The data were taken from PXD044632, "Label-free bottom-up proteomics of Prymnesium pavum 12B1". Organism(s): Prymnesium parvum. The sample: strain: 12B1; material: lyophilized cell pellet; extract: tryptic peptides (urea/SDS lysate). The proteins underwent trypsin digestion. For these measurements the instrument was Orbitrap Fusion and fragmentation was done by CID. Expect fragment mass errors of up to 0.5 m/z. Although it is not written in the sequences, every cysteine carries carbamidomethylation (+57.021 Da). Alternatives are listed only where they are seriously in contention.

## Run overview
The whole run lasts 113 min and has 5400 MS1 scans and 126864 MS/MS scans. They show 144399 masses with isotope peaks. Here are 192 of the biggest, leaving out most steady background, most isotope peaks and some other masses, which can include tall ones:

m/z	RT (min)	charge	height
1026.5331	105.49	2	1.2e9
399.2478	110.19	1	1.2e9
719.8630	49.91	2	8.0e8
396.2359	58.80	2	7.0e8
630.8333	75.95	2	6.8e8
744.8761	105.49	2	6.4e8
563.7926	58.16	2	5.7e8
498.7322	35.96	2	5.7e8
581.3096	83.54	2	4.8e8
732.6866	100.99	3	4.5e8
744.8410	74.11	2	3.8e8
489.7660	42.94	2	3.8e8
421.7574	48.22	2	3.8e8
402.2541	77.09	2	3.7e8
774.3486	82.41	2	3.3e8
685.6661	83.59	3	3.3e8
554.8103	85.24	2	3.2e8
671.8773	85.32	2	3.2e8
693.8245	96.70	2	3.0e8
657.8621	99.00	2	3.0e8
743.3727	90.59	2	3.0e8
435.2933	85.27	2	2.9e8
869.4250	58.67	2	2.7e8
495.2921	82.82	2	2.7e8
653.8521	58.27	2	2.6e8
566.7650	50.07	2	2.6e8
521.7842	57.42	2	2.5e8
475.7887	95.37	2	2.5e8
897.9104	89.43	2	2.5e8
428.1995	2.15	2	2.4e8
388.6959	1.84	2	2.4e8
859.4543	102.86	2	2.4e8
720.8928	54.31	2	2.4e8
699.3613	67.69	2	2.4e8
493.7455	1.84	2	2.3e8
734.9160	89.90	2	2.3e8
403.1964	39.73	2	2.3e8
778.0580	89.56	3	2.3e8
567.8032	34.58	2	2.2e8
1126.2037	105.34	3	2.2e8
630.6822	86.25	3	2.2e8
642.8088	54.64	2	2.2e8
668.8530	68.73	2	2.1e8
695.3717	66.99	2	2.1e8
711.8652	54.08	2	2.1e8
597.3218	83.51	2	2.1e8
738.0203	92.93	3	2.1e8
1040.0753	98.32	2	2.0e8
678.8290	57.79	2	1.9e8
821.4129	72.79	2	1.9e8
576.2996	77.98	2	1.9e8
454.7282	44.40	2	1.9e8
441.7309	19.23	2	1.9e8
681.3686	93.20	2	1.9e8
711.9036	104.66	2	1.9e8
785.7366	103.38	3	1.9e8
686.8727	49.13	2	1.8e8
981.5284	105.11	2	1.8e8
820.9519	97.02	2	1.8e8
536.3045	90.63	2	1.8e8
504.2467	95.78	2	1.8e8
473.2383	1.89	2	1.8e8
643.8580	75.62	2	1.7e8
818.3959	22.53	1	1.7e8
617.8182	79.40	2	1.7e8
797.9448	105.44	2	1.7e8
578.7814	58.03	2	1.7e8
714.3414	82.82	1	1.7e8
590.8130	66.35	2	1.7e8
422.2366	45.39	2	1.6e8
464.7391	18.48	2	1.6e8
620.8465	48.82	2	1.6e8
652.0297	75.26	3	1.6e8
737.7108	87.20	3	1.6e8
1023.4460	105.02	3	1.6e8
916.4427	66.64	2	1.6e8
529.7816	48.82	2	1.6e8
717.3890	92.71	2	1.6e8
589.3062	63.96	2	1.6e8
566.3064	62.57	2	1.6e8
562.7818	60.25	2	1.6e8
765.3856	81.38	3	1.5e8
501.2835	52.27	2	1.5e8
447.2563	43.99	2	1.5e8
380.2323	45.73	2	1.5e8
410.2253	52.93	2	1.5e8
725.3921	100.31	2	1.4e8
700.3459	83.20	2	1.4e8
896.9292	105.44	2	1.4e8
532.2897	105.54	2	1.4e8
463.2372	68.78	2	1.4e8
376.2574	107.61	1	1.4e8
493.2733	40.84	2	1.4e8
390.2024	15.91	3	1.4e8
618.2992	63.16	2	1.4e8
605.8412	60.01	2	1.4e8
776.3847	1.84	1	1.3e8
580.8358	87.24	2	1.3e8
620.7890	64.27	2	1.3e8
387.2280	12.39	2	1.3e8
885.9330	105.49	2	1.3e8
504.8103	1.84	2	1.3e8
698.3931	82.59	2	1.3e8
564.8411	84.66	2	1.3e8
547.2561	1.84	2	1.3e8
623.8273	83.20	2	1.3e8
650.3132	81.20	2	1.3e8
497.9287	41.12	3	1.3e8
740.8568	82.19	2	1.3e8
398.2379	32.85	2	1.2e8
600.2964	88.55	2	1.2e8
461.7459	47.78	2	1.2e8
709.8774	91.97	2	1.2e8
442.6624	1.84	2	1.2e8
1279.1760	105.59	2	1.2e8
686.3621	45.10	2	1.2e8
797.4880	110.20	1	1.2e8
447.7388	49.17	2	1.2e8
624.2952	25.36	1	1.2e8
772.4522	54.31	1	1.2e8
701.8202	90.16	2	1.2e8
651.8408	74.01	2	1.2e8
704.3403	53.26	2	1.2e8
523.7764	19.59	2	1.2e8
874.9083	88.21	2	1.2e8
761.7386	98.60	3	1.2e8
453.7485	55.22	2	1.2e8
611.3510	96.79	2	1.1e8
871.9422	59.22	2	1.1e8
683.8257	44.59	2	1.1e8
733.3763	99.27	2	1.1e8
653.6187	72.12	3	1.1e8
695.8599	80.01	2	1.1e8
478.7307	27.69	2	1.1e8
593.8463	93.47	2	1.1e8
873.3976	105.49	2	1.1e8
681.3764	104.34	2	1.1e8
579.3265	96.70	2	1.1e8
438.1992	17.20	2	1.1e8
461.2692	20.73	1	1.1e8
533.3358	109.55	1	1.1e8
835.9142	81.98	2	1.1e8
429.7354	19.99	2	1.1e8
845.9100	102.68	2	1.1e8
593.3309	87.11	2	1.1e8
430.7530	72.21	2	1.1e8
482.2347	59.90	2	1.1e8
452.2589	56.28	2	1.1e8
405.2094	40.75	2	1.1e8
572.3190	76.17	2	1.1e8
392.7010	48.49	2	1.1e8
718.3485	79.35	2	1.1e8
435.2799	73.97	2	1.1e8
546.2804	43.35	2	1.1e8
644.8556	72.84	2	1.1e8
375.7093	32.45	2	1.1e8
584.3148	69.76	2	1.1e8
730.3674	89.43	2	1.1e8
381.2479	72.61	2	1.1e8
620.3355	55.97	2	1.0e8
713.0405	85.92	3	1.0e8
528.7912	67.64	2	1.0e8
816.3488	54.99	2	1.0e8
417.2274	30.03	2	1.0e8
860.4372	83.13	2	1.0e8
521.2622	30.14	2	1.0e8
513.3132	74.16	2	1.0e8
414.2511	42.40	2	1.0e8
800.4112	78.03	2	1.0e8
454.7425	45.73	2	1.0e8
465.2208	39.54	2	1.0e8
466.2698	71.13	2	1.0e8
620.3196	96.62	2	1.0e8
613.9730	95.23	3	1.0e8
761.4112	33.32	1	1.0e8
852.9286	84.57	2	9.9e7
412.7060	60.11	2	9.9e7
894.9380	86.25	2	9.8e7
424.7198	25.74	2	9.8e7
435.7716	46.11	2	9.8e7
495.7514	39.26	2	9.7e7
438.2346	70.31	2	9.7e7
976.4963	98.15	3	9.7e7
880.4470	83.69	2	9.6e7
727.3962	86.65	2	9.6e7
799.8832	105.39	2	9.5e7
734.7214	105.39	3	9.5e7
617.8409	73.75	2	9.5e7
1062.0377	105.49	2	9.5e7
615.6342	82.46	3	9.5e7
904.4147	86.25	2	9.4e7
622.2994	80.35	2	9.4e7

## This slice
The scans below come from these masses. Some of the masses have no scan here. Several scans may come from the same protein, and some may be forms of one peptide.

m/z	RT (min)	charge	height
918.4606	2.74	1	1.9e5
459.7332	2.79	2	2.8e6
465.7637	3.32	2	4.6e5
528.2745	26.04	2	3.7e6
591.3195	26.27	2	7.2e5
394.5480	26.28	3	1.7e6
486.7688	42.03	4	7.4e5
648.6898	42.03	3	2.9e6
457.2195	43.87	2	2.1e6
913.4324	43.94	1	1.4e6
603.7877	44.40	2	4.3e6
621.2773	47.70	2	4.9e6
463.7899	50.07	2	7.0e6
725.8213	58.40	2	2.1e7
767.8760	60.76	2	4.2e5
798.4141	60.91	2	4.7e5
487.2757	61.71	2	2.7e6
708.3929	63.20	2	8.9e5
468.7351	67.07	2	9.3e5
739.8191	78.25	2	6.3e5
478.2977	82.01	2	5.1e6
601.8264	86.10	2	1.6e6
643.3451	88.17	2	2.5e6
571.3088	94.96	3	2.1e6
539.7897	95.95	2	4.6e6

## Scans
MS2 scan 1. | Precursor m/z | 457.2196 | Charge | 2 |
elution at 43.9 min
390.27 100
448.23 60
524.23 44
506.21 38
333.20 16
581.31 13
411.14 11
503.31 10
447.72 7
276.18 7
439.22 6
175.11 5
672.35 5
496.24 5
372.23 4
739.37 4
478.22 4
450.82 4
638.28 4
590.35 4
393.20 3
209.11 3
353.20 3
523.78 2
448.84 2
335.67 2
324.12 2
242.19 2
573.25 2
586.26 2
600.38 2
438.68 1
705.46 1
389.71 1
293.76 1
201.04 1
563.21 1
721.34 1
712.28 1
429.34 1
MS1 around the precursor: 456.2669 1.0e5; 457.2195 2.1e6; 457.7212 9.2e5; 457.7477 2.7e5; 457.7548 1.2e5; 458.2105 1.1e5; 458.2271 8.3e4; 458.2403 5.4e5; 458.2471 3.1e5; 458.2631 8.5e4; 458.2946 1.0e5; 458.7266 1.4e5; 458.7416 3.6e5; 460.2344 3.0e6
Candidate peptides:
1) [-17.0265]-QPDSLGGTR, 99%
Source protein: Uncharacterized protein (AB1Y20_018466, A0AB34JNF3)
Peak assignments: [(390.27, "y4"), (448.23, "precursor-18(2+)"), (524.23, "b5"), (506.21, "b5-18"), (333.20, "y3"), (581.31, "b6"), (411.14, "b4"), (503.31, "y5"), (276.18, "y2"), (175.11, "y1"), (496.24, "a5"), (372.23, "y4-18"), (739.37, "b8"), (638.28, "b7"), (590.35, "y6"), (209.11, "b2"), (353.20, "y7(2+)"), (324.12, "b3"), (721.34, "b8-18")]

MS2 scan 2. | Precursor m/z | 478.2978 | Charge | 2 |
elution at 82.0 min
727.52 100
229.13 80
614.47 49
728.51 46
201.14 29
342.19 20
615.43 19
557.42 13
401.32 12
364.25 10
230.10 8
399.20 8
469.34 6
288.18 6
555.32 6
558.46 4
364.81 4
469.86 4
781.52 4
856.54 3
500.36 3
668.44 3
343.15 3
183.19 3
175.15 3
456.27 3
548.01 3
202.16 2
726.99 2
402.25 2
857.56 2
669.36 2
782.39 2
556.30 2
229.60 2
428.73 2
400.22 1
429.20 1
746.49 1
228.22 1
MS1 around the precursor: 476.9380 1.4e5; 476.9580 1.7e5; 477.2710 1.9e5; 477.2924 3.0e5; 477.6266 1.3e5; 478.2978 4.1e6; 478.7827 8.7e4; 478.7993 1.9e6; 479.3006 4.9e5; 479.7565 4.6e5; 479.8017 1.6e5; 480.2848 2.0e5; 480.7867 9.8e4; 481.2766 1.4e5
Candidate peptides:
1) VEIGGVLLR, 99%
Source protein: Uncharacterized protein (AB1Y20_010715, A0AB34ISY0)
Peak assignments: [(727.52, "y7"), (229.13, "b2"), (614.47, "y6"), (728.51, "y7 M+1"), (201.14, "a2"), (342.19, "b3"), (615.43, "y6 M+1"), (557.42, "y5"), (401.32, "y3"), (364.25, "y7(2+)"), (399.20, "b4"), (469.34, "precursor-18(2+)"), (288.18, "y2"), (555.32, "b6"), (558.46, "y5 M+1"), (781.52, "b8"), (856.54, "y8"), (500.36, "y4"), (668.44, "b7"), (175.15, "y1"), (456.27, "b5"), (402.25, "y3 M+1"), (857.56, "y8 M+1"), (669.36, "b7 M+1"), (782.39, "b8 M+1"), (556.30, "b6 M+1"), (400.22, "b4 M+1")]

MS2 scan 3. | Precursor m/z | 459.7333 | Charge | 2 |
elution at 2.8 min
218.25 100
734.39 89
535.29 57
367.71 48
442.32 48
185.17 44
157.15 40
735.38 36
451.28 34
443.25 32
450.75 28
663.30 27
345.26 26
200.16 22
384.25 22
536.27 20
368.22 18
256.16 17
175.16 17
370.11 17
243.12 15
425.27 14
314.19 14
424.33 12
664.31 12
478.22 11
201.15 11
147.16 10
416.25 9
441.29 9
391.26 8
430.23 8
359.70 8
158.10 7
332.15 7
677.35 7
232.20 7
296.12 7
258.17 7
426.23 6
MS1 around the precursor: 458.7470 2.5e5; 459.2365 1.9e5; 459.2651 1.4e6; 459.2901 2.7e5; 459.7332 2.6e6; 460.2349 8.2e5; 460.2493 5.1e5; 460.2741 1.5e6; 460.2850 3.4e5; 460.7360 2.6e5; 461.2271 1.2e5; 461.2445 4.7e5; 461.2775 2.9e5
Candidate peptides:
1) AIAQGSSER, 99%
Source protein: ACT domain-containing protein (AB1Y20_003357, A0AB34JAN3)
Peak assignments: [(734.39, "y7"), (535.29, "y5"), (367.71, "y7(2+)"), (185.17, "b2"), (157.15, "a2 or y1-18"), (735.38, "y7 M+1"), (450.75, "precursor-18(2+)"), (663.30, "y6"), (384.25, "b4"), (536.27, "y5 M+1"), (256.16, "b3"), (175.16, "y1"), (424.33, "y8(2+) or b5-17"), (664.31, "y6 M+1"), (478.22, "y4"), (441.29, "b5"), (391.26, "y3"), (332.15, "y6(2+)")]

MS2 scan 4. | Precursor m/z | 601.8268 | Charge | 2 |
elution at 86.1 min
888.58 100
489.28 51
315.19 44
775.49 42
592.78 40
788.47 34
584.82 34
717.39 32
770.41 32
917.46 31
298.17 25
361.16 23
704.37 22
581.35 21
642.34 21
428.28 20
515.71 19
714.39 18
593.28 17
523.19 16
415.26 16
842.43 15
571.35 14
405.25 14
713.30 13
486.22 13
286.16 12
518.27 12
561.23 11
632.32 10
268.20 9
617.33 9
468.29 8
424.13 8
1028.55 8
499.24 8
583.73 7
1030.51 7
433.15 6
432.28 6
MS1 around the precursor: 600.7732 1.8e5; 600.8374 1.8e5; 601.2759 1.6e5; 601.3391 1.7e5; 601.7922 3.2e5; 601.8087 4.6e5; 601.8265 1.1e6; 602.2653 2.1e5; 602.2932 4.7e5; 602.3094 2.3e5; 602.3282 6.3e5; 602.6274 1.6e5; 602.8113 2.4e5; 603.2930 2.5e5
Candidate peptides:
1) WQLASVETIR, 99%
Source protein: Calmodulin-lysine N-methyltransferase (AB1Y20_019647, A0AB34JSX0)
Peak assignments: [(888.58, "y8"), (315.19, "b2"), (775.49, "y7"), (592.78, "precursor-18(2+)"), (298.17, "b2-17"), (704.37, "y6"), (428.28, "b3"), (518.27, "y4"), (617.33, "y5"), (1028.55, "b9"), (499.24, "b4")]

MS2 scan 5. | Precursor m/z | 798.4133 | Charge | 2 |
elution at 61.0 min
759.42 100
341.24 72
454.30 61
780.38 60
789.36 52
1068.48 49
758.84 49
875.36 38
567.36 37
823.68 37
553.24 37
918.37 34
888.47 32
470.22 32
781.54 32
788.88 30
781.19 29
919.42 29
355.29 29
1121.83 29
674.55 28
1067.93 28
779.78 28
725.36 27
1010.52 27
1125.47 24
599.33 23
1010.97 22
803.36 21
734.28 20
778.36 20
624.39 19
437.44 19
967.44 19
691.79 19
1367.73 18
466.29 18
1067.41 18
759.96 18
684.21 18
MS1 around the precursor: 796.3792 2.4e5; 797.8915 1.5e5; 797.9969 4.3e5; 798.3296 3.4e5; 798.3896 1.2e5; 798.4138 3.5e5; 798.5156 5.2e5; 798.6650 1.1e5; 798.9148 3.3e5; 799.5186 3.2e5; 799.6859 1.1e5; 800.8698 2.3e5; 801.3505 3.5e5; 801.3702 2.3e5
Candidate peptides:
1) NVFNPSHPGTVITGR, 60%
Source protein: ACT domain-containing protein (AB1Y20_003357, A0AB34JAN3), if the peptide is right
Peak assignments: [(789.36, "precursor-18(2+)"), (875.36, "b8-18"), (1121.83, "y11"), (778.36, "b7-18"), (691.79, "y13(2+)")]

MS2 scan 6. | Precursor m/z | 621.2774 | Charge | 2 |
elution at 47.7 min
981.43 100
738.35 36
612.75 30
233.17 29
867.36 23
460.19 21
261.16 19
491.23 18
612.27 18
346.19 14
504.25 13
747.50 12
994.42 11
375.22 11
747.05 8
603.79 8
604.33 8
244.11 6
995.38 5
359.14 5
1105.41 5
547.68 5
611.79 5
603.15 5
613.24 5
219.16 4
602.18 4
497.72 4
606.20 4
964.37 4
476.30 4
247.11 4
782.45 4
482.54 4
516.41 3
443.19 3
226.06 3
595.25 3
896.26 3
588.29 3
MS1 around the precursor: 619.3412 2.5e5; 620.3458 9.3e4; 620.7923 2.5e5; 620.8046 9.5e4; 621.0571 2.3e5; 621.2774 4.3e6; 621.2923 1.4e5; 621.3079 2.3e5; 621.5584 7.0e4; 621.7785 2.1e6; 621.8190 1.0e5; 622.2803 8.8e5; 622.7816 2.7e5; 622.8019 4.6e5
Candidate peptides:
1) FLNEDYNGNR, 99%
Source protein: ACT domain-containing protein (AB1Y20_003357, A0AB34JAN3)
Peak assignments: [(981.43, "y8"), (738.35, "y6"), (233.17, "a2"), (867.36, "y7"), (460.19, "y4"), (261.16, "b2"), (491.23, "y8(2+)"), (612.27, "precursor-18(2+)"), (346.19, "y3"), (504.25, "b4"), (375.22, "b3"), (244.11, "b2-17"), (547.68, "y9(2+)"), (602.18, "b5-17"), (606.20, "y5-17"), (964.37, "y8-17"), (476.30, "a4"), (782.45, "b6"), (443.19, "y4-17"), (896.26, "b7")]

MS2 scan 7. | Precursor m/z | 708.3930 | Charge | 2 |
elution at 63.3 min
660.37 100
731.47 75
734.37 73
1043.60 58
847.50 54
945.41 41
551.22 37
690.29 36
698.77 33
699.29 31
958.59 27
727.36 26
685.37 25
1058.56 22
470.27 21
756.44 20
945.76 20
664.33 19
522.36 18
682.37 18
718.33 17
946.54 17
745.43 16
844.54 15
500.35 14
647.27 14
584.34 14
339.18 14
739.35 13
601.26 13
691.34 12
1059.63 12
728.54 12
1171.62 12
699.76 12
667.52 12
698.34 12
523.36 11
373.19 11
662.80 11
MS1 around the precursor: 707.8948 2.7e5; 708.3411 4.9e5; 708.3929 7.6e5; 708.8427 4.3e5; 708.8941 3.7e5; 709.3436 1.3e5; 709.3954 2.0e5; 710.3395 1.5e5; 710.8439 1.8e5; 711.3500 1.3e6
Candidate peptides:
1) VTGSLNLAPTSTVR, 90%
Source protein: Endoplasmic reticulum vesicle transporter C-terminal domain-containing protein (AB1Y20_010665, A0AB34IP82)
Peak assignments: [(660.37, "y6"), (731.47, "y7"), (699.29, "precursor-18(2+)"), (958.59, "y9"), (685.37, "b7"), (756.44, "b8"), (844.54, "y8"), (739.35, "b8-17")]

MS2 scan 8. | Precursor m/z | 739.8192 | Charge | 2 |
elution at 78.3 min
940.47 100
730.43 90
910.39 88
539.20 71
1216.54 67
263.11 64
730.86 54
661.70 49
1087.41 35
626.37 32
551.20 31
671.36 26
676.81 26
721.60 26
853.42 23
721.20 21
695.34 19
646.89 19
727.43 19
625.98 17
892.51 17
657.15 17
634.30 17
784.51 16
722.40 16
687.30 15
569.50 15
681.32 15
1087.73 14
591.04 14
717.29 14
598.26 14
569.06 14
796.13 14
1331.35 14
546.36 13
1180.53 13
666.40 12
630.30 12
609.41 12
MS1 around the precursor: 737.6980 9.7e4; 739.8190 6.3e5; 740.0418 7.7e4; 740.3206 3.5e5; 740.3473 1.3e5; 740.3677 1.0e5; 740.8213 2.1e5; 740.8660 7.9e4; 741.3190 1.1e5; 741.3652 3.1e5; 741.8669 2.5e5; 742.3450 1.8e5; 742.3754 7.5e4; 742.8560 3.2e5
Candidate peptides:
1) [+27.9949]-QPDSLGGTRFEDE, 90%
Source protein: Uncharacterized protein (AB1Y20_018466, A0AB34JNF3)
Peak assignments: [(940.47, "b9"), (730.43, "precursor-18(2+)"), (910.39, "y8"), (539.20, "y4"), (1216.54, "b11"), (263.11, "y2"), (661.70, "y12(2+)"), (1087.41, "b10"), (626.37, "b6"), (551.20, "b5-18"), (853.42, "y7"), (695.34, "y5"), (784.51, "b8"), (598.26, "a6"), (666.40, "b12(2+) or b7-17")]

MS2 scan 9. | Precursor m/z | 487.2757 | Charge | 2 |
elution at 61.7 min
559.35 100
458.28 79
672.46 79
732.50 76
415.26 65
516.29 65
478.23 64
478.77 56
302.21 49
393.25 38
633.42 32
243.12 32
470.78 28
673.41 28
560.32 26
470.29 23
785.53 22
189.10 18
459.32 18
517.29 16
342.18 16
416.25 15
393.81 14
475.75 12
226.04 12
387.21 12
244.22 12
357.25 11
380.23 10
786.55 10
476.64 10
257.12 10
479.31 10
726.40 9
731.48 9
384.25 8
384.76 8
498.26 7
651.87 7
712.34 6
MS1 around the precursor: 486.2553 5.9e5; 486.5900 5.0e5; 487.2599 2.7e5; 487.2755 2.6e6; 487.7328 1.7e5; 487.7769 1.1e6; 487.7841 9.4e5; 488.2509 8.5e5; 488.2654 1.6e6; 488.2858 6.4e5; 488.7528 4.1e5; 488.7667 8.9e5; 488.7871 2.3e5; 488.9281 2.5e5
Candidate peptides:
1) GMILTPVSR, 99%
Source protein: ACT domain-containing protein (AB1Y20_003357, A0AB34JAN3)
Peak assignments: [(559.35, "y5"), (458.28, "y4"), (672.46, "y6"), (415.26, "b4"), (516.29, "b5"), (478.23, "precursor-18(2+)"), (302.21, "b3"), (393.25, "y7(2+)"), (673.41, "y6 M+1"), (560.32, "y5 M+1"), (785.53, "y7"), (189.10, "b2"), (459.32, "y4 M+1"), (517.29, "b5 M+1"), (416.25, "b4 M+1"), (786.55, "y7 M+1"), (384.25, "y7-18(2+)"), (498.26, "b5-18"), (712.34, "b7")]

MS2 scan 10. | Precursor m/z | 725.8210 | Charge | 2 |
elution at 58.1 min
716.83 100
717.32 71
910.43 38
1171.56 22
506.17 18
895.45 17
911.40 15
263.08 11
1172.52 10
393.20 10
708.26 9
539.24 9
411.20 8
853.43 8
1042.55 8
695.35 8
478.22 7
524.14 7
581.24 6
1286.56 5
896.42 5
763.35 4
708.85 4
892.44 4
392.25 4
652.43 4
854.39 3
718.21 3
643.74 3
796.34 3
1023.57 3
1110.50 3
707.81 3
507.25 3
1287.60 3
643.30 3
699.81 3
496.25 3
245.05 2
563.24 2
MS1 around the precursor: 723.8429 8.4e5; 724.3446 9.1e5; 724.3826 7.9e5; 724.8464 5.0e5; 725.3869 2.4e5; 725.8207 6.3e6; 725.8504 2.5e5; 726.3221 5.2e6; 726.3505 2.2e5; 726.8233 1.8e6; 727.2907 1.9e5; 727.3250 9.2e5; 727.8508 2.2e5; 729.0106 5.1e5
Against scan 8, this peptide measures about 28.00 Da lighter. The peaks in common include scan 8's y2, y4, y5, y7 and y8.
Candidate peptides:
1) QPDSLGGTRFEDE, 99%
Source protein: Uncharacterized protein (AB1Y20_018466, A0AB34JNF3)
Peak assignments: [(716.83, "precursor-18(2+)"), (910.43, "y8"), (1171.56, "b11-17"), (895.45, "b9-17"), (911.40, "y8 M+1"), (263.08, "y2"), (1172.52, "b11-17 M+1"), (539.24, "y4"), (411.20, "b4-17"), (853.43, "y7"), (1042.55, "b10-17"), (695.35, "y5"), (524.14, "b5-17"), (581.24, "b6-17"), (1286.56, "b12-17"), (896.42, "b9-17 M+1"), (892.44, "y8-18"), (392.25, "y3"), (854.39, "y7 M+1"), (796.34, "y6"), (1023.57, "y9"), (1110.50, "y10"), (1287.60, "b12-17 M+1"), (245.05, "y2-18")]

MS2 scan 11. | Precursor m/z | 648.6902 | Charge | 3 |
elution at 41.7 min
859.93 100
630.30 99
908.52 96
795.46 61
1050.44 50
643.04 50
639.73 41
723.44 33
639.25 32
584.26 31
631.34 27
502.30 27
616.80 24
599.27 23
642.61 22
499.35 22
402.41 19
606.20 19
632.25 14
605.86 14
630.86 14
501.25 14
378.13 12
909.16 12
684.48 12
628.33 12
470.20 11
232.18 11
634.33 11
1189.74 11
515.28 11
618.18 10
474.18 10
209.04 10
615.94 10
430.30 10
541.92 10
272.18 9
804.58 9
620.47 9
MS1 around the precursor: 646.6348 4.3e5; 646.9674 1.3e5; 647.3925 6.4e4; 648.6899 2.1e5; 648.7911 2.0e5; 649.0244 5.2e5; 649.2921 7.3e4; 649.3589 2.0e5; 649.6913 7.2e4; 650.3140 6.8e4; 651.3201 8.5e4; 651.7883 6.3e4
Candidate peptides:
1) KPEGSPAVAAAPIPERPTR, 90%
Source protein: Proteophosphoglycan ppg4 (AB1Y20_007411, A0AB34IXG4)
Peak assignments: [(859.93, "y17(2+)"), (908.52, "b10 or y18(2+)"), (795.46, "y16(2+)"), (643.04, "precursor-18(3+)"), (639.73, "y12(2+)"), (723.44, "y14(2+)"), (499.35, "b5"), (606.20, "y18(3+)"), (378.13, "y6(2+)"), (1189.74, "b13"), (209.04, "b2-17")]

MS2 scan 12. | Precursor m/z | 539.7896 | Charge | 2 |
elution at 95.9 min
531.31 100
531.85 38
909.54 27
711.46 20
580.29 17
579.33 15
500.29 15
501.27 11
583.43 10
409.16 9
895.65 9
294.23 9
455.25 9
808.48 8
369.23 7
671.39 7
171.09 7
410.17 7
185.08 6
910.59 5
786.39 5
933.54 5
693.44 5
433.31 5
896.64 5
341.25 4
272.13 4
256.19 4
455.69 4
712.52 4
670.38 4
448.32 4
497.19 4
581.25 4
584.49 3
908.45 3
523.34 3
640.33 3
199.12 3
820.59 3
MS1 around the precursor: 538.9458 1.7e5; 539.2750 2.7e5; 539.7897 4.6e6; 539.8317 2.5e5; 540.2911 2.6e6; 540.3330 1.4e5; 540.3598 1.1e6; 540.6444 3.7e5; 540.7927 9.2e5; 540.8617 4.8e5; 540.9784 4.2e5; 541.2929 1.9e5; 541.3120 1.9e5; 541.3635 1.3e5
Candidate peptides:
1) GLTDLGLDFK, 99%
Source protein: ACT domain-containing protein (AB1Y20_003357, A0AB34JAN3)
Peak assignments: [(579.33, "y5"), (500.29, "b5"), (409.16, "y3"), (294.23, "y2"), (369.23, "b4-18"), (171.09, "b2"), (272.13, "b3"), (670.38, "b7"), (908.45, "y8")]

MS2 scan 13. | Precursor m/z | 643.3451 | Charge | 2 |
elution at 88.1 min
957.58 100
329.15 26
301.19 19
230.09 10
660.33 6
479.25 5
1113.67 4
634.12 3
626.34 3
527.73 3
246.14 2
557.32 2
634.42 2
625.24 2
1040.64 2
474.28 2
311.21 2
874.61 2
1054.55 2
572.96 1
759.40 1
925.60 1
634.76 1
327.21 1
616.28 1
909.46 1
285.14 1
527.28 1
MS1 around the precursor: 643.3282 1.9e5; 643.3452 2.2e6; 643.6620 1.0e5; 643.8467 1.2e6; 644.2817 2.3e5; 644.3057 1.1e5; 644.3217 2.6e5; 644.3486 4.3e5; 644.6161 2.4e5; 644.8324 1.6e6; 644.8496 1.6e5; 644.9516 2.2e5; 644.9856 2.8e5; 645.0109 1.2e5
Candidate peptides:
1) TAGVPTVWLDAR, 99%
Source protein: ACT domain-containing protein (AB1Y20_003357, A0AB34JAN3)
Peak assignments: [(957.58, "y8"), (329.15, "b4"), (301.19, "a4"), (230.09, "b3"), (660.33, "y5"), (479.25, "y8(2+)"), (1113.67, "y10"), (626.34, "b7"), (246.14, "y2"), (557.32, "y10(2+)"), (634.42, "precursor-18(2+)"), (1040.64, "b10"), (474.28, "y4"), (311.21, "b4-18"), (925.60, "b9"), (527.28, "b6")]

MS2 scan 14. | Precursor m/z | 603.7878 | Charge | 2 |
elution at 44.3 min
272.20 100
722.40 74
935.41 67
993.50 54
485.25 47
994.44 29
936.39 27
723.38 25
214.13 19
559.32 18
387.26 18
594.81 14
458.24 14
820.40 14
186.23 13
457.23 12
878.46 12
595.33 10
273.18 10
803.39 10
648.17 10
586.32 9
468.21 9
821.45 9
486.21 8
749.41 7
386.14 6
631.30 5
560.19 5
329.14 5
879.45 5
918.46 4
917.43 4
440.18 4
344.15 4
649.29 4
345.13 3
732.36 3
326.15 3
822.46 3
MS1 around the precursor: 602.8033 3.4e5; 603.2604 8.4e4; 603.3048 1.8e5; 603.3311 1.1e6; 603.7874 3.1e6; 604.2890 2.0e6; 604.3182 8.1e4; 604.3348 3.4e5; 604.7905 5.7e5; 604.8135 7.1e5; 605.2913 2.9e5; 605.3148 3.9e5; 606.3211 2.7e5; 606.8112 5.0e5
Candidate peptides:
1) NVDGVYTADPR, 99%
Source protein: ACT domain-containing protein (AB1Y20_003357, A0AB34JAN3)
Peak assignments: [(272.20, "y2"), (722.40, "y6"), (935.41, "b9"), (993.50, "y9"), (485.25, "b5"), (994.44, "y9 M+1"), (936.39, "b9 M+1"), (723.38, "y6 M+1"), (214.13, "b2"), (559.32, "y5"), (387.26, "y3"), (594.81, "precursor-18(2+)"), (458.24, "y4"), (820.40, "b8"), (186.23, "a2"), (457.23, "a5"), (878.46, "y8"), (803.39, "b8-17 or y7-18"), (468.21, "b5-17"), (821.45, "y7"), (486.21, "b5 M+1"), (749.41, "b7"), (386.14, "b4"), (631.30, "b6-17"), (560.19, "y5 M+1"), (329.14, "b3"), (879.45, "y8 M+1"), (918.46, "b9-17"), (917.43, "b9-18"), (732.36, "b7-17"), (822.46, "y7 M+1")]

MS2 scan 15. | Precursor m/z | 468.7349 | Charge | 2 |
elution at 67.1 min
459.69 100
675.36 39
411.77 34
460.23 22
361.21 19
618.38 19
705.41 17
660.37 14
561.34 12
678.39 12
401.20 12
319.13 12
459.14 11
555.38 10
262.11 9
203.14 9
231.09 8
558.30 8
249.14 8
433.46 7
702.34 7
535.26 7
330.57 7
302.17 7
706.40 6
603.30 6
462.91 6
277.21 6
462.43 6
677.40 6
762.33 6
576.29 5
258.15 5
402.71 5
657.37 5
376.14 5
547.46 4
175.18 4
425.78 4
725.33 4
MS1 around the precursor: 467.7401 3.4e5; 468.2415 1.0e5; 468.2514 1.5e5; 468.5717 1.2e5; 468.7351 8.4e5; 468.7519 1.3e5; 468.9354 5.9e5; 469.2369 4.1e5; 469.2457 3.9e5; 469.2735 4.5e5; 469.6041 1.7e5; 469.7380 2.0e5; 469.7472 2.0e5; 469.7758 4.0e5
Candidate peptides:
1) GGFGGTVWR, 99%
Source protein: Calmodulin-lysine N-methyltransferase (AB1Y20_019647, A0AB34JSX0)
Peak assignments: [(459.69, "precursor-18(2+)"), (675.36, "y6"), (411.77, "y7(2+)"), (460.23, "y3"), (361.21, "y2"), (618.38, "y5"), (561.34, "y4"), (319.13, "b4"), (459.14, "b6-18"), (262.11, "b3"), (558.30, "b7-18"), (762.33, "b8"), (576.29, "b7"), (657.37, "y6-18"), (376.14, "b5"), (175.18, "y1")]

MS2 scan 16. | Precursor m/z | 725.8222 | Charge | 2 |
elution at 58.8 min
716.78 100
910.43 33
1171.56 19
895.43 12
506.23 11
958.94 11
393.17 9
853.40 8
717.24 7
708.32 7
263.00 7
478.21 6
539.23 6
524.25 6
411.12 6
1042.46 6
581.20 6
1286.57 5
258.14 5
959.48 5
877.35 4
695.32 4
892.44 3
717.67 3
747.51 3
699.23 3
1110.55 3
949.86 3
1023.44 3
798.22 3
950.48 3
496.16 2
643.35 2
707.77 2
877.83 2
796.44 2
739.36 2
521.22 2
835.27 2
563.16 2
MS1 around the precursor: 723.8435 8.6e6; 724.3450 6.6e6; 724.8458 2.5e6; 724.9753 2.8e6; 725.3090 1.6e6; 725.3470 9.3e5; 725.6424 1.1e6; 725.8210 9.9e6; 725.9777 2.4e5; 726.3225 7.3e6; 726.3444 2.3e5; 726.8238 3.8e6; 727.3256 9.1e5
Same precursor as scan 10. Recurring here: that scan's y2, y4, y5, y6, y7, y8, y9 and y10.
Candidate peptides:
1) QPDSLGGTRFEDE, 99%
Source protein: Uncharacterized protein (AB1Y20_018466, A0AB34JNF3)
Peak assignments: [(716.78, "precursor-18(2+)"), (910.43, "y8"), (1171.56, "b11-17"), (895.43, "b9-17"), (853.40, "y7"), (263.00, "y2"), (539.23, "y4"), (524.25, "b5-17"), (411.12, "b4-17"), (1042.46, "b10-17"), (581.20, "b6-17"), (1286.57, "b12-17"), (695.32, "y5"), (892.44, "y8-18"), (1110.55, "y10"), (1023.44, "y9"), (796.44, "y6"), (739.36, "b8-17"), (521.22, "y4-18"), (835.27, "y7-18")]

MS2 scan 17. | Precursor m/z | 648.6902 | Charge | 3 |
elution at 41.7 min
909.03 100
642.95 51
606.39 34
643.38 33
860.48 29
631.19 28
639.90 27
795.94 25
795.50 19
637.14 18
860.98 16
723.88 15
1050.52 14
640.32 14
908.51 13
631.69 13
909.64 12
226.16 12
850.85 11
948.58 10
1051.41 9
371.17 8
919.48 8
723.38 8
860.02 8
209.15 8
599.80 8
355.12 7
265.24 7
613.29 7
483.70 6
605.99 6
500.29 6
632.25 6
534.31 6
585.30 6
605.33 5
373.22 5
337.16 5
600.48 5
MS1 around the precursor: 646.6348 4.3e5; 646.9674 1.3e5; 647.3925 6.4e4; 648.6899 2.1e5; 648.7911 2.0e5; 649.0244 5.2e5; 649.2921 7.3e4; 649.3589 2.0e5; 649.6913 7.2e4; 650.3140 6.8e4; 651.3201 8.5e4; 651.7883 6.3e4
Same precursor as scan 11 and at about the same time. The peaks in common include that scan's y14(2+), y16(2+), y17(2+) and y18(3+).
Candidate peptides:
1) KPEGSPAVAAAPIPERPTR, 90%
Source protein: Proteophosphoglycan ppg4 (AB1Y20_007411, A0AB34IXG4)
Peak assignments: [(642.95, "precursor-18(3+)"), (606.39, "y18(3+)"), (795.94, "y16(2+)"), (723.88, "y14(2+)"), (640.32, "y5-18"), (908.51, "b10 or y18(2+)"), (226.16, "b2"), (948.58, "y8-17"), (860.02, "y17(2+)"), (209.15, "b2-17"), (265.24, "y4(2+)"), (373.22, "y3"), (337.16, "b3-18")]

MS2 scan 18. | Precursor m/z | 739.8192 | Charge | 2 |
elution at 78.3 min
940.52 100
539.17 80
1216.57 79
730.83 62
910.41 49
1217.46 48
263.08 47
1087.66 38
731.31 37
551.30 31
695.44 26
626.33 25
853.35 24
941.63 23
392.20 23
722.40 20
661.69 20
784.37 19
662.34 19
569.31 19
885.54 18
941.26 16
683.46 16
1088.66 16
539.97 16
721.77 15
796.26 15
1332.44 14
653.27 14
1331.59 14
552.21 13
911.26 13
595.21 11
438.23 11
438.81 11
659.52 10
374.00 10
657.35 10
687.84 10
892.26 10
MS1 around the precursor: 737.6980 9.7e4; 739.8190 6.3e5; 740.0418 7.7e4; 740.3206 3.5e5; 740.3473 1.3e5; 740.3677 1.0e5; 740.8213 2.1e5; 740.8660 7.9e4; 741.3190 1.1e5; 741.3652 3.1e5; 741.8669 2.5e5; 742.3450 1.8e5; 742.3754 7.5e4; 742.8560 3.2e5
Same precursor as scan 8 and at about the same time. The peaks in common include that scan's b9, b10, b11, y2, y4, y5, y7 and y8.
Candidate peptides:
1) [+27.9949]-QPDSLGGTRFEDE, 90%
Source protein: Uncharacterized protein (AB1Y20_018466, A0AB34JNF3)
Peak assignments: [(940.52, "b9"), (539.17, "y4"), (1216.57, "b11"), (730.83, "precursor-18(2+)"), (910.41, "y8"), (1217.46, "b11 M+1"), (263.08, "y2"), (1087.66, "b10"), (551.30, "b5-18"), (695.44, "y5"), (626.33, "b6"), (853.35, "y7"), (392.20, "y3"), (784.37, "b8"), (569.31, "b5"), (683.46, "b7"), (1088.66, "b10 M+1"), (539.97, "y4 M+1"), (796.26, "y6"), (1332.44, "b12 M+1"), (1331.59, "b12"), (911.26, "y8 M+1"), (438.23, "b4-18")]

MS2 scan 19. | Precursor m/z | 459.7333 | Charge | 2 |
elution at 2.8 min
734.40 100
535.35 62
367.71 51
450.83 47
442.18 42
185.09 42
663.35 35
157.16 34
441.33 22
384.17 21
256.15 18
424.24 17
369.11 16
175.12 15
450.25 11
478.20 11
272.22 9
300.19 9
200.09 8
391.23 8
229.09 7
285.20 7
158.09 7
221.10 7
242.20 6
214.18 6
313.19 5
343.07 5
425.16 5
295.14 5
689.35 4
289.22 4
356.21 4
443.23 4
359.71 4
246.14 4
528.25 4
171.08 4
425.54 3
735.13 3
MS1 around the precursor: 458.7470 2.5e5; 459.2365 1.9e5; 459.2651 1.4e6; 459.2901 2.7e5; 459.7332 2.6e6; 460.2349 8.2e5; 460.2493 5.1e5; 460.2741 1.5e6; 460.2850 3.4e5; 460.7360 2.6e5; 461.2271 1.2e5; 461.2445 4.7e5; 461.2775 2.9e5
Same precursor as scan 3 and at about the same time. The peaks in common include that scan's b5, y1, y3, y4, y5, y6, y7 and y7(2+).
Candidate peptides:
1) AIAQGSSER, 99%
Source protein: ACT domain-containing protein (AB1Y20_003357, A0AB34JAN3)
Peak assignments: [(734.40, "y7"), (535.35, "y5"), (367.71, "y7(2+)"), (450.83, "precursor-18(2+)"), (185.09, "b2"), (663.35, "y6"), (157.16, "a2"), (441.33, "b5"), (384.17, "b4"), (256.15, "b3"), (424.24, "b5-17 or y8(2+)"), (175.12, "y1"), (478.20, "y4"), (391.23, "y3"), (356.21, "a4"), (528.25, "b6")]

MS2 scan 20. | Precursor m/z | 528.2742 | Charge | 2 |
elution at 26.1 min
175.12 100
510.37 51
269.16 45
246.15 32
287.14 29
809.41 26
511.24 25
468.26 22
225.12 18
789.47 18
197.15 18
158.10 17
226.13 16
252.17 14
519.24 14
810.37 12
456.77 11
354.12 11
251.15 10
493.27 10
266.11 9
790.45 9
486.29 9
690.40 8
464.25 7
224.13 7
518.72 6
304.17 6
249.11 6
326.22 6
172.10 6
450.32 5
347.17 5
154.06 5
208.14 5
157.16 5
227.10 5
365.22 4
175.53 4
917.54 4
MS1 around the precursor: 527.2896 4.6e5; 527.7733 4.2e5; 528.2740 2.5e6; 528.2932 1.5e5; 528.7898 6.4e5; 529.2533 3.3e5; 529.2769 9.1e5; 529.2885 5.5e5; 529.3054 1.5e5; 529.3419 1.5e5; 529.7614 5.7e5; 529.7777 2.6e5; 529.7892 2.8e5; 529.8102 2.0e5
Candidate peptides:
1) HQVVVMDAR isolated at M+1, 99%
Source protein: Uncharacterized protein (AB1Y20_010715, A0AB34ISY0)
Peak assignments: [(175.12, "y1"), (246.15, "y2"), (287.14, "y5-18(2+)"), (809.41, "b7"), (789.47, "y7"), (158.10, "y1-17"), (810.37, "b7 M+1"), (266.11, "b2"), (790.45, "y7 M+1"), (690.40, "y6"), (464.25, "b4"), (518.72, "precursor-18(2+)"), (249.11, "b2-17"), (450.32, "y8-18(2+)"), (347.17, "b3-18"), (157.16, "y1-18"), (365.22, "b3"), (917.54, "y8")]

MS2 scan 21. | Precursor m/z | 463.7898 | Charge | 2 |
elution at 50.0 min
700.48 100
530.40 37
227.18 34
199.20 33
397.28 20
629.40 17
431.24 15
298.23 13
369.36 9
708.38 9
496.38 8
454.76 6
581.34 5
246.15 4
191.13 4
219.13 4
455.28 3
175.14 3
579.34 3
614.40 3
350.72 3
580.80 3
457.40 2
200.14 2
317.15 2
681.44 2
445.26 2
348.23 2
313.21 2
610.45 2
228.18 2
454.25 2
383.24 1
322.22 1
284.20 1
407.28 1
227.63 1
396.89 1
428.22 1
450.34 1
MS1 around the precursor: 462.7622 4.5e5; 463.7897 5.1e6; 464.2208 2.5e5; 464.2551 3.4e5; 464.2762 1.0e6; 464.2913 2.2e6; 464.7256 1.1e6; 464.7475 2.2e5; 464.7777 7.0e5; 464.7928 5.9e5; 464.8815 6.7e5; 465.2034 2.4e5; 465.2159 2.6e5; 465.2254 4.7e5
Candidate peptides:
1) LIAVVNAAR, 99%
Source protein: ACT domain-containing protein (AB1Y20_003357, A0AB34JAN3)
Peak assignments: [(700.48, "y7"), (530.40, "y5"), (227.18, "b2"), (199.20, "a2"), (397.28, "b4"), (629.40, "y6"), (431.24, "y4"), (298.23, "b3"), (369.36, "a4"), (496.38, "b5"), (454.76, "precursor-18(2+)"), (246.15, "y2"), (175.14, "y1"), (350.72, "y7(2+)"), (610.45, "b6")]

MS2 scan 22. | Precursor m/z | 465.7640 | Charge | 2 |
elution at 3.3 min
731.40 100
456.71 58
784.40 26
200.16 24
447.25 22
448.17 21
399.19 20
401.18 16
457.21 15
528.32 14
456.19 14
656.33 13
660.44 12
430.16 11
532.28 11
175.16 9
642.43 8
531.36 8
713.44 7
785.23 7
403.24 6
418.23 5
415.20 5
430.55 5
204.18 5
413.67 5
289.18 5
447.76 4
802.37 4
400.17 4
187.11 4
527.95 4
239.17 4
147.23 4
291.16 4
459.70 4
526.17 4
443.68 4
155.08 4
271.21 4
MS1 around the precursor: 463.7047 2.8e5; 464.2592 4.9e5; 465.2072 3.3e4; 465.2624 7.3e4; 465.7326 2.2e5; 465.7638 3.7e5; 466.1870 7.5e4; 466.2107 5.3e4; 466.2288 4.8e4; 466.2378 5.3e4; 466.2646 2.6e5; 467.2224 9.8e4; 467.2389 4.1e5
Candidate peptides:
1) AKAELEAAK, 95%
Source protein: Proteophosphoglycan ppg4 (AB1Y20_007411, A0AB34IXG4)
Peak assignments: [(731.40, "y7"), (456.71, "precursor-18(2+)"), (784.40, "b8"), (200.16, "b2"), (401.18, "y4-17"), (660.44, "y6"), (430.16, "y8(2+)"), (642.43, "b6"), (531.36, "y5"), (785.23, "b8 M+1"), (418.23, "y4"), (289.18, "y3"), (147.23, "y1")]

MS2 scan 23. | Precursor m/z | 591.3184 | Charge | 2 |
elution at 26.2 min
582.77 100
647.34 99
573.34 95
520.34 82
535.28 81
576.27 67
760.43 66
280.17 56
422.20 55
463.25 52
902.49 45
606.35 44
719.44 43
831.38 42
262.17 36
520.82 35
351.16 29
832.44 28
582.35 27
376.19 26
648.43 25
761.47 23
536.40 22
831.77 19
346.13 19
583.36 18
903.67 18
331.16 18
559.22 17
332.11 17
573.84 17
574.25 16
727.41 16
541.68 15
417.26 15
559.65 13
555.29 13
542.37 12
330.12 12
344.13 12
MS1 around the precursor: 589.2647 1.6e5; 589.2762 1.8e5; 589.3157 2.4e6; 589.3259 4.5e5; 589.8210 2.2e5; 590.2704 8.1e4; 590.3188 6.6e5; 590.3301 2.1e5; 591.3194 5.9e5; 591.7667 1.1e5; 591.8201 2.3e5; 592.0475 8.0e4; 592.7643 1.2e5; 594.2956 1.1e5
Candidate peptides:
1) AAHAALALSNSR, 99%
Source protein: ACT domain-containing protein (AB1Y20_003357, A0AB34JAN3)
Peak assignments: [(647.34, "y6"), (520.34, "y10(2+)"), (535.28, "b6"), (576.27, "y5"), (760.43, "y7"), (280.17, "b3"), (422.20, "b5"), (463.25, "y4"), (902.49, "y9"), (606.35, "b7"), (719.44, "b8"), (831.38, "y8"), (262.17, "y2"), (351.16, "b4"), (582.35, "precursor-18(2+)"), (376.19, "y3"), (648.43, "y6 M+1"), (761.47, "y7 M+1"), (536.40, "b6 M+1"), (903.67, "y9 M+1"), (559.22, "y5-17")]

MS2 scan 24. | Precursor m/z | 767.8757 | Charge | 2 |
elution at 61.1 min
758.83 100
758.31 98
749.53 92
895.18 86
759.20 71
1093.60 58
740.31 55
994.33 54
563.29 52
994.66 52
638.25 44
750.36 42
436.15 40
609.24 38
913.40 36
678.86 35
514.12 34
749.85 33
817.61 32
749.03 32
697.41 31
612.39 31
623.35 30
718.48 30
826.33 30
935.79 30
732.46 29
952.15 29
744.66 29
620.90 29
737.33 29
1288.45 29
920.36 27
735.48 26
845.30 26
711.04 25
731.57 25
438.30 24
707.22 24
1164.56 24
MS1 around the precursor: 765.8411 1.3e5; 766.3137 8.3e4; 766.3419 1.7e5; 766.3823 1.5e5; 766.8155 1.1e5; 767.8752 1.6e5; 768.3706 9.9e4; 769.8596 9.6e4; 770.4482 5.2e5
Candidate peptides:
1) QISIVVEQSDCTR, 90%
Source protein: ACT domain-containing protein (AB1Y20_003357, A0AB34JAN3)
Peak assignments: [(758.83, "precursor-18(2+)"), (895.18, "y7"), (1093.60, "y9"), (994.33, "y8"), (638.25, "y5"), (436.15, "y3")]

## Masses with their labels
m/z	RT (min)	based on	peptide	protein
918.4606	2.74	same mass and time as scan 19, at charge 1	AIAQGSSER	ACT domain-containing protein (A0AB34JAN3)
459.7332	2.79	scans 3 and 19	AIAQGSSER	ACT domain-containing protein (A0AB34JAN3)
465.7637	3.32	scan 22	AKAELEAAK	Proteophosphoglycan ppg4 (A0AB34IXG4)
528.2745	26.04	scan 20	HQVVVMDAR isolated at M+1	Uncharacterized protein (A0AB34ISY0)
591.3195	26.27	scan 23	AAHAALALSNSR	ACT domain-containing protein (A0AB34JAN3)
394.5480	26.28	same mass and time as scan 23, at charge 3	AAHAALALSNSR	ACT domain-containing protein (A0AB34JAN3)
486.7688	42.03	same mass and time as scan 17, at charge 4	KPEGSPAVAAAPIPERPTR	Proteophosphoglycan ppg4 (A0AB34IXG4)
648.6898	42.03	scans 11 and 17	KPEGSPAVAAAPIPERPTR	Proteophosphoglycan ppg4 (A0AB34IXG4)
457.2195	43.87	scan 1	[-17.0265]-QPDSLGGTR	Uncharacterized protein (A0AB34JNF3)
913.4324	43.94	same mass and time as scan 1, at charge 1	[-17.0265]-QPDSLGGTR	Uncharacterized protein (A0AB34JNF3)
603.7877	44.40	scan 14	NVDGVYTADPR	ACT domain-containing protein (A0AB34JAN3)
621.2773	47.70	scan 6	FLNEDYNGNR	ACT domain-containing protein (A0AB34JAN3)
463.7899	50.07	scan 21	LIAVVNAAR	ACT domain-containing protein (A0AB34JAN3)
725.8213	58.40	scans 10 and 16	QPDSLGGTRFEDE	Uncharacterized protein (A0AB34JNF3)
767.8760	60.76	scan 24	QISIVVEQSDCTR	ACT domain-containing protein (A0AB34JAN3)
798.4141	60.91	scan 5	NVFNPSHPGTVITGR (uncertain)	ACT domain-containing protein (A0AB34JAN3), if the peptide is right
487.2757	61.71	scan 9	GMILTPVSR	ACT domain-containing protein (A0AB34JAN3)
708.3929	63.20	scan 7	VTGSLNLAPTSTVR	Endoplasmic reticulum vesicle transporter C-terminal domain-containing protein (A0AB34IP82)
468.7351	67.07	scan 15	GGFGGTVWR	Calmodulin-lysine N-methyltransferase (A0AB34JSX0)
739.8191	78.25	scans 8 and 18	[+27.9949]-QPDSLGGTRFEDE	Uncharacterized protein (A0AB34JNF3)
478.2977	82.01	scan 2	VEIGGVLLR	Uncharacterized protein (A0AB34ISY0)
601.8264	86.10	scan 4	WQLASVETIR	Calmodulin-lysine N-methyltransferase (A0AB34JSX0)
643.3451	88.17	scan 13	TAGVPTVWLDAR	ACT domain-containing protein (A0AB34JAN3)
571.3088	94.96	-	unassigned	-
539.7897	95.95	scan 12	GLTDLGLDFK	ACT domain-containing protein (A0AB34JAN3)

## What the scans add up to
- Scans 1, 8, 10, 16 and 18: 2 peptides of Uncharacterized protein (AB1Y20_018466, A0AB34JNF3). These scans cover residues 103-115 of its 115 residues.
- Scans 2 and 20: 2 peptides of Uncharacterized protein (AB1Y20_010715, A0AB34ISY0). These scans cover residues 68-76 and 131-139 of its 304 residues.
- Scans 3, 6, 9, 12, 13, 14, 19, 21, 23 and 24: 9 peptides of ACT domain-containing protein (AB1Y20_003357, A0AB34JAN3). These scans cover residues 113-121, 204-215, 315-325, 546-567, 571-582, 620-629, 673-682 and 884-892 of its 971 residues. Scan 5 may belong here too.
- Scans 4 and 15: 2 peptides of Calmodulin-lysine N-methyltransferase (AB1Y20_019647, A0AB34JSX0). These scans cover residues 88-96 and 104-113 of its 307 residues.
- Scans 11, 17 and 22: 2 peptides of Proteophosphoglycan ppg4 (AB1Y20_007411, A0AB34IXG4). These scans cover residues 53-71 and 454-462 of its 469 residues.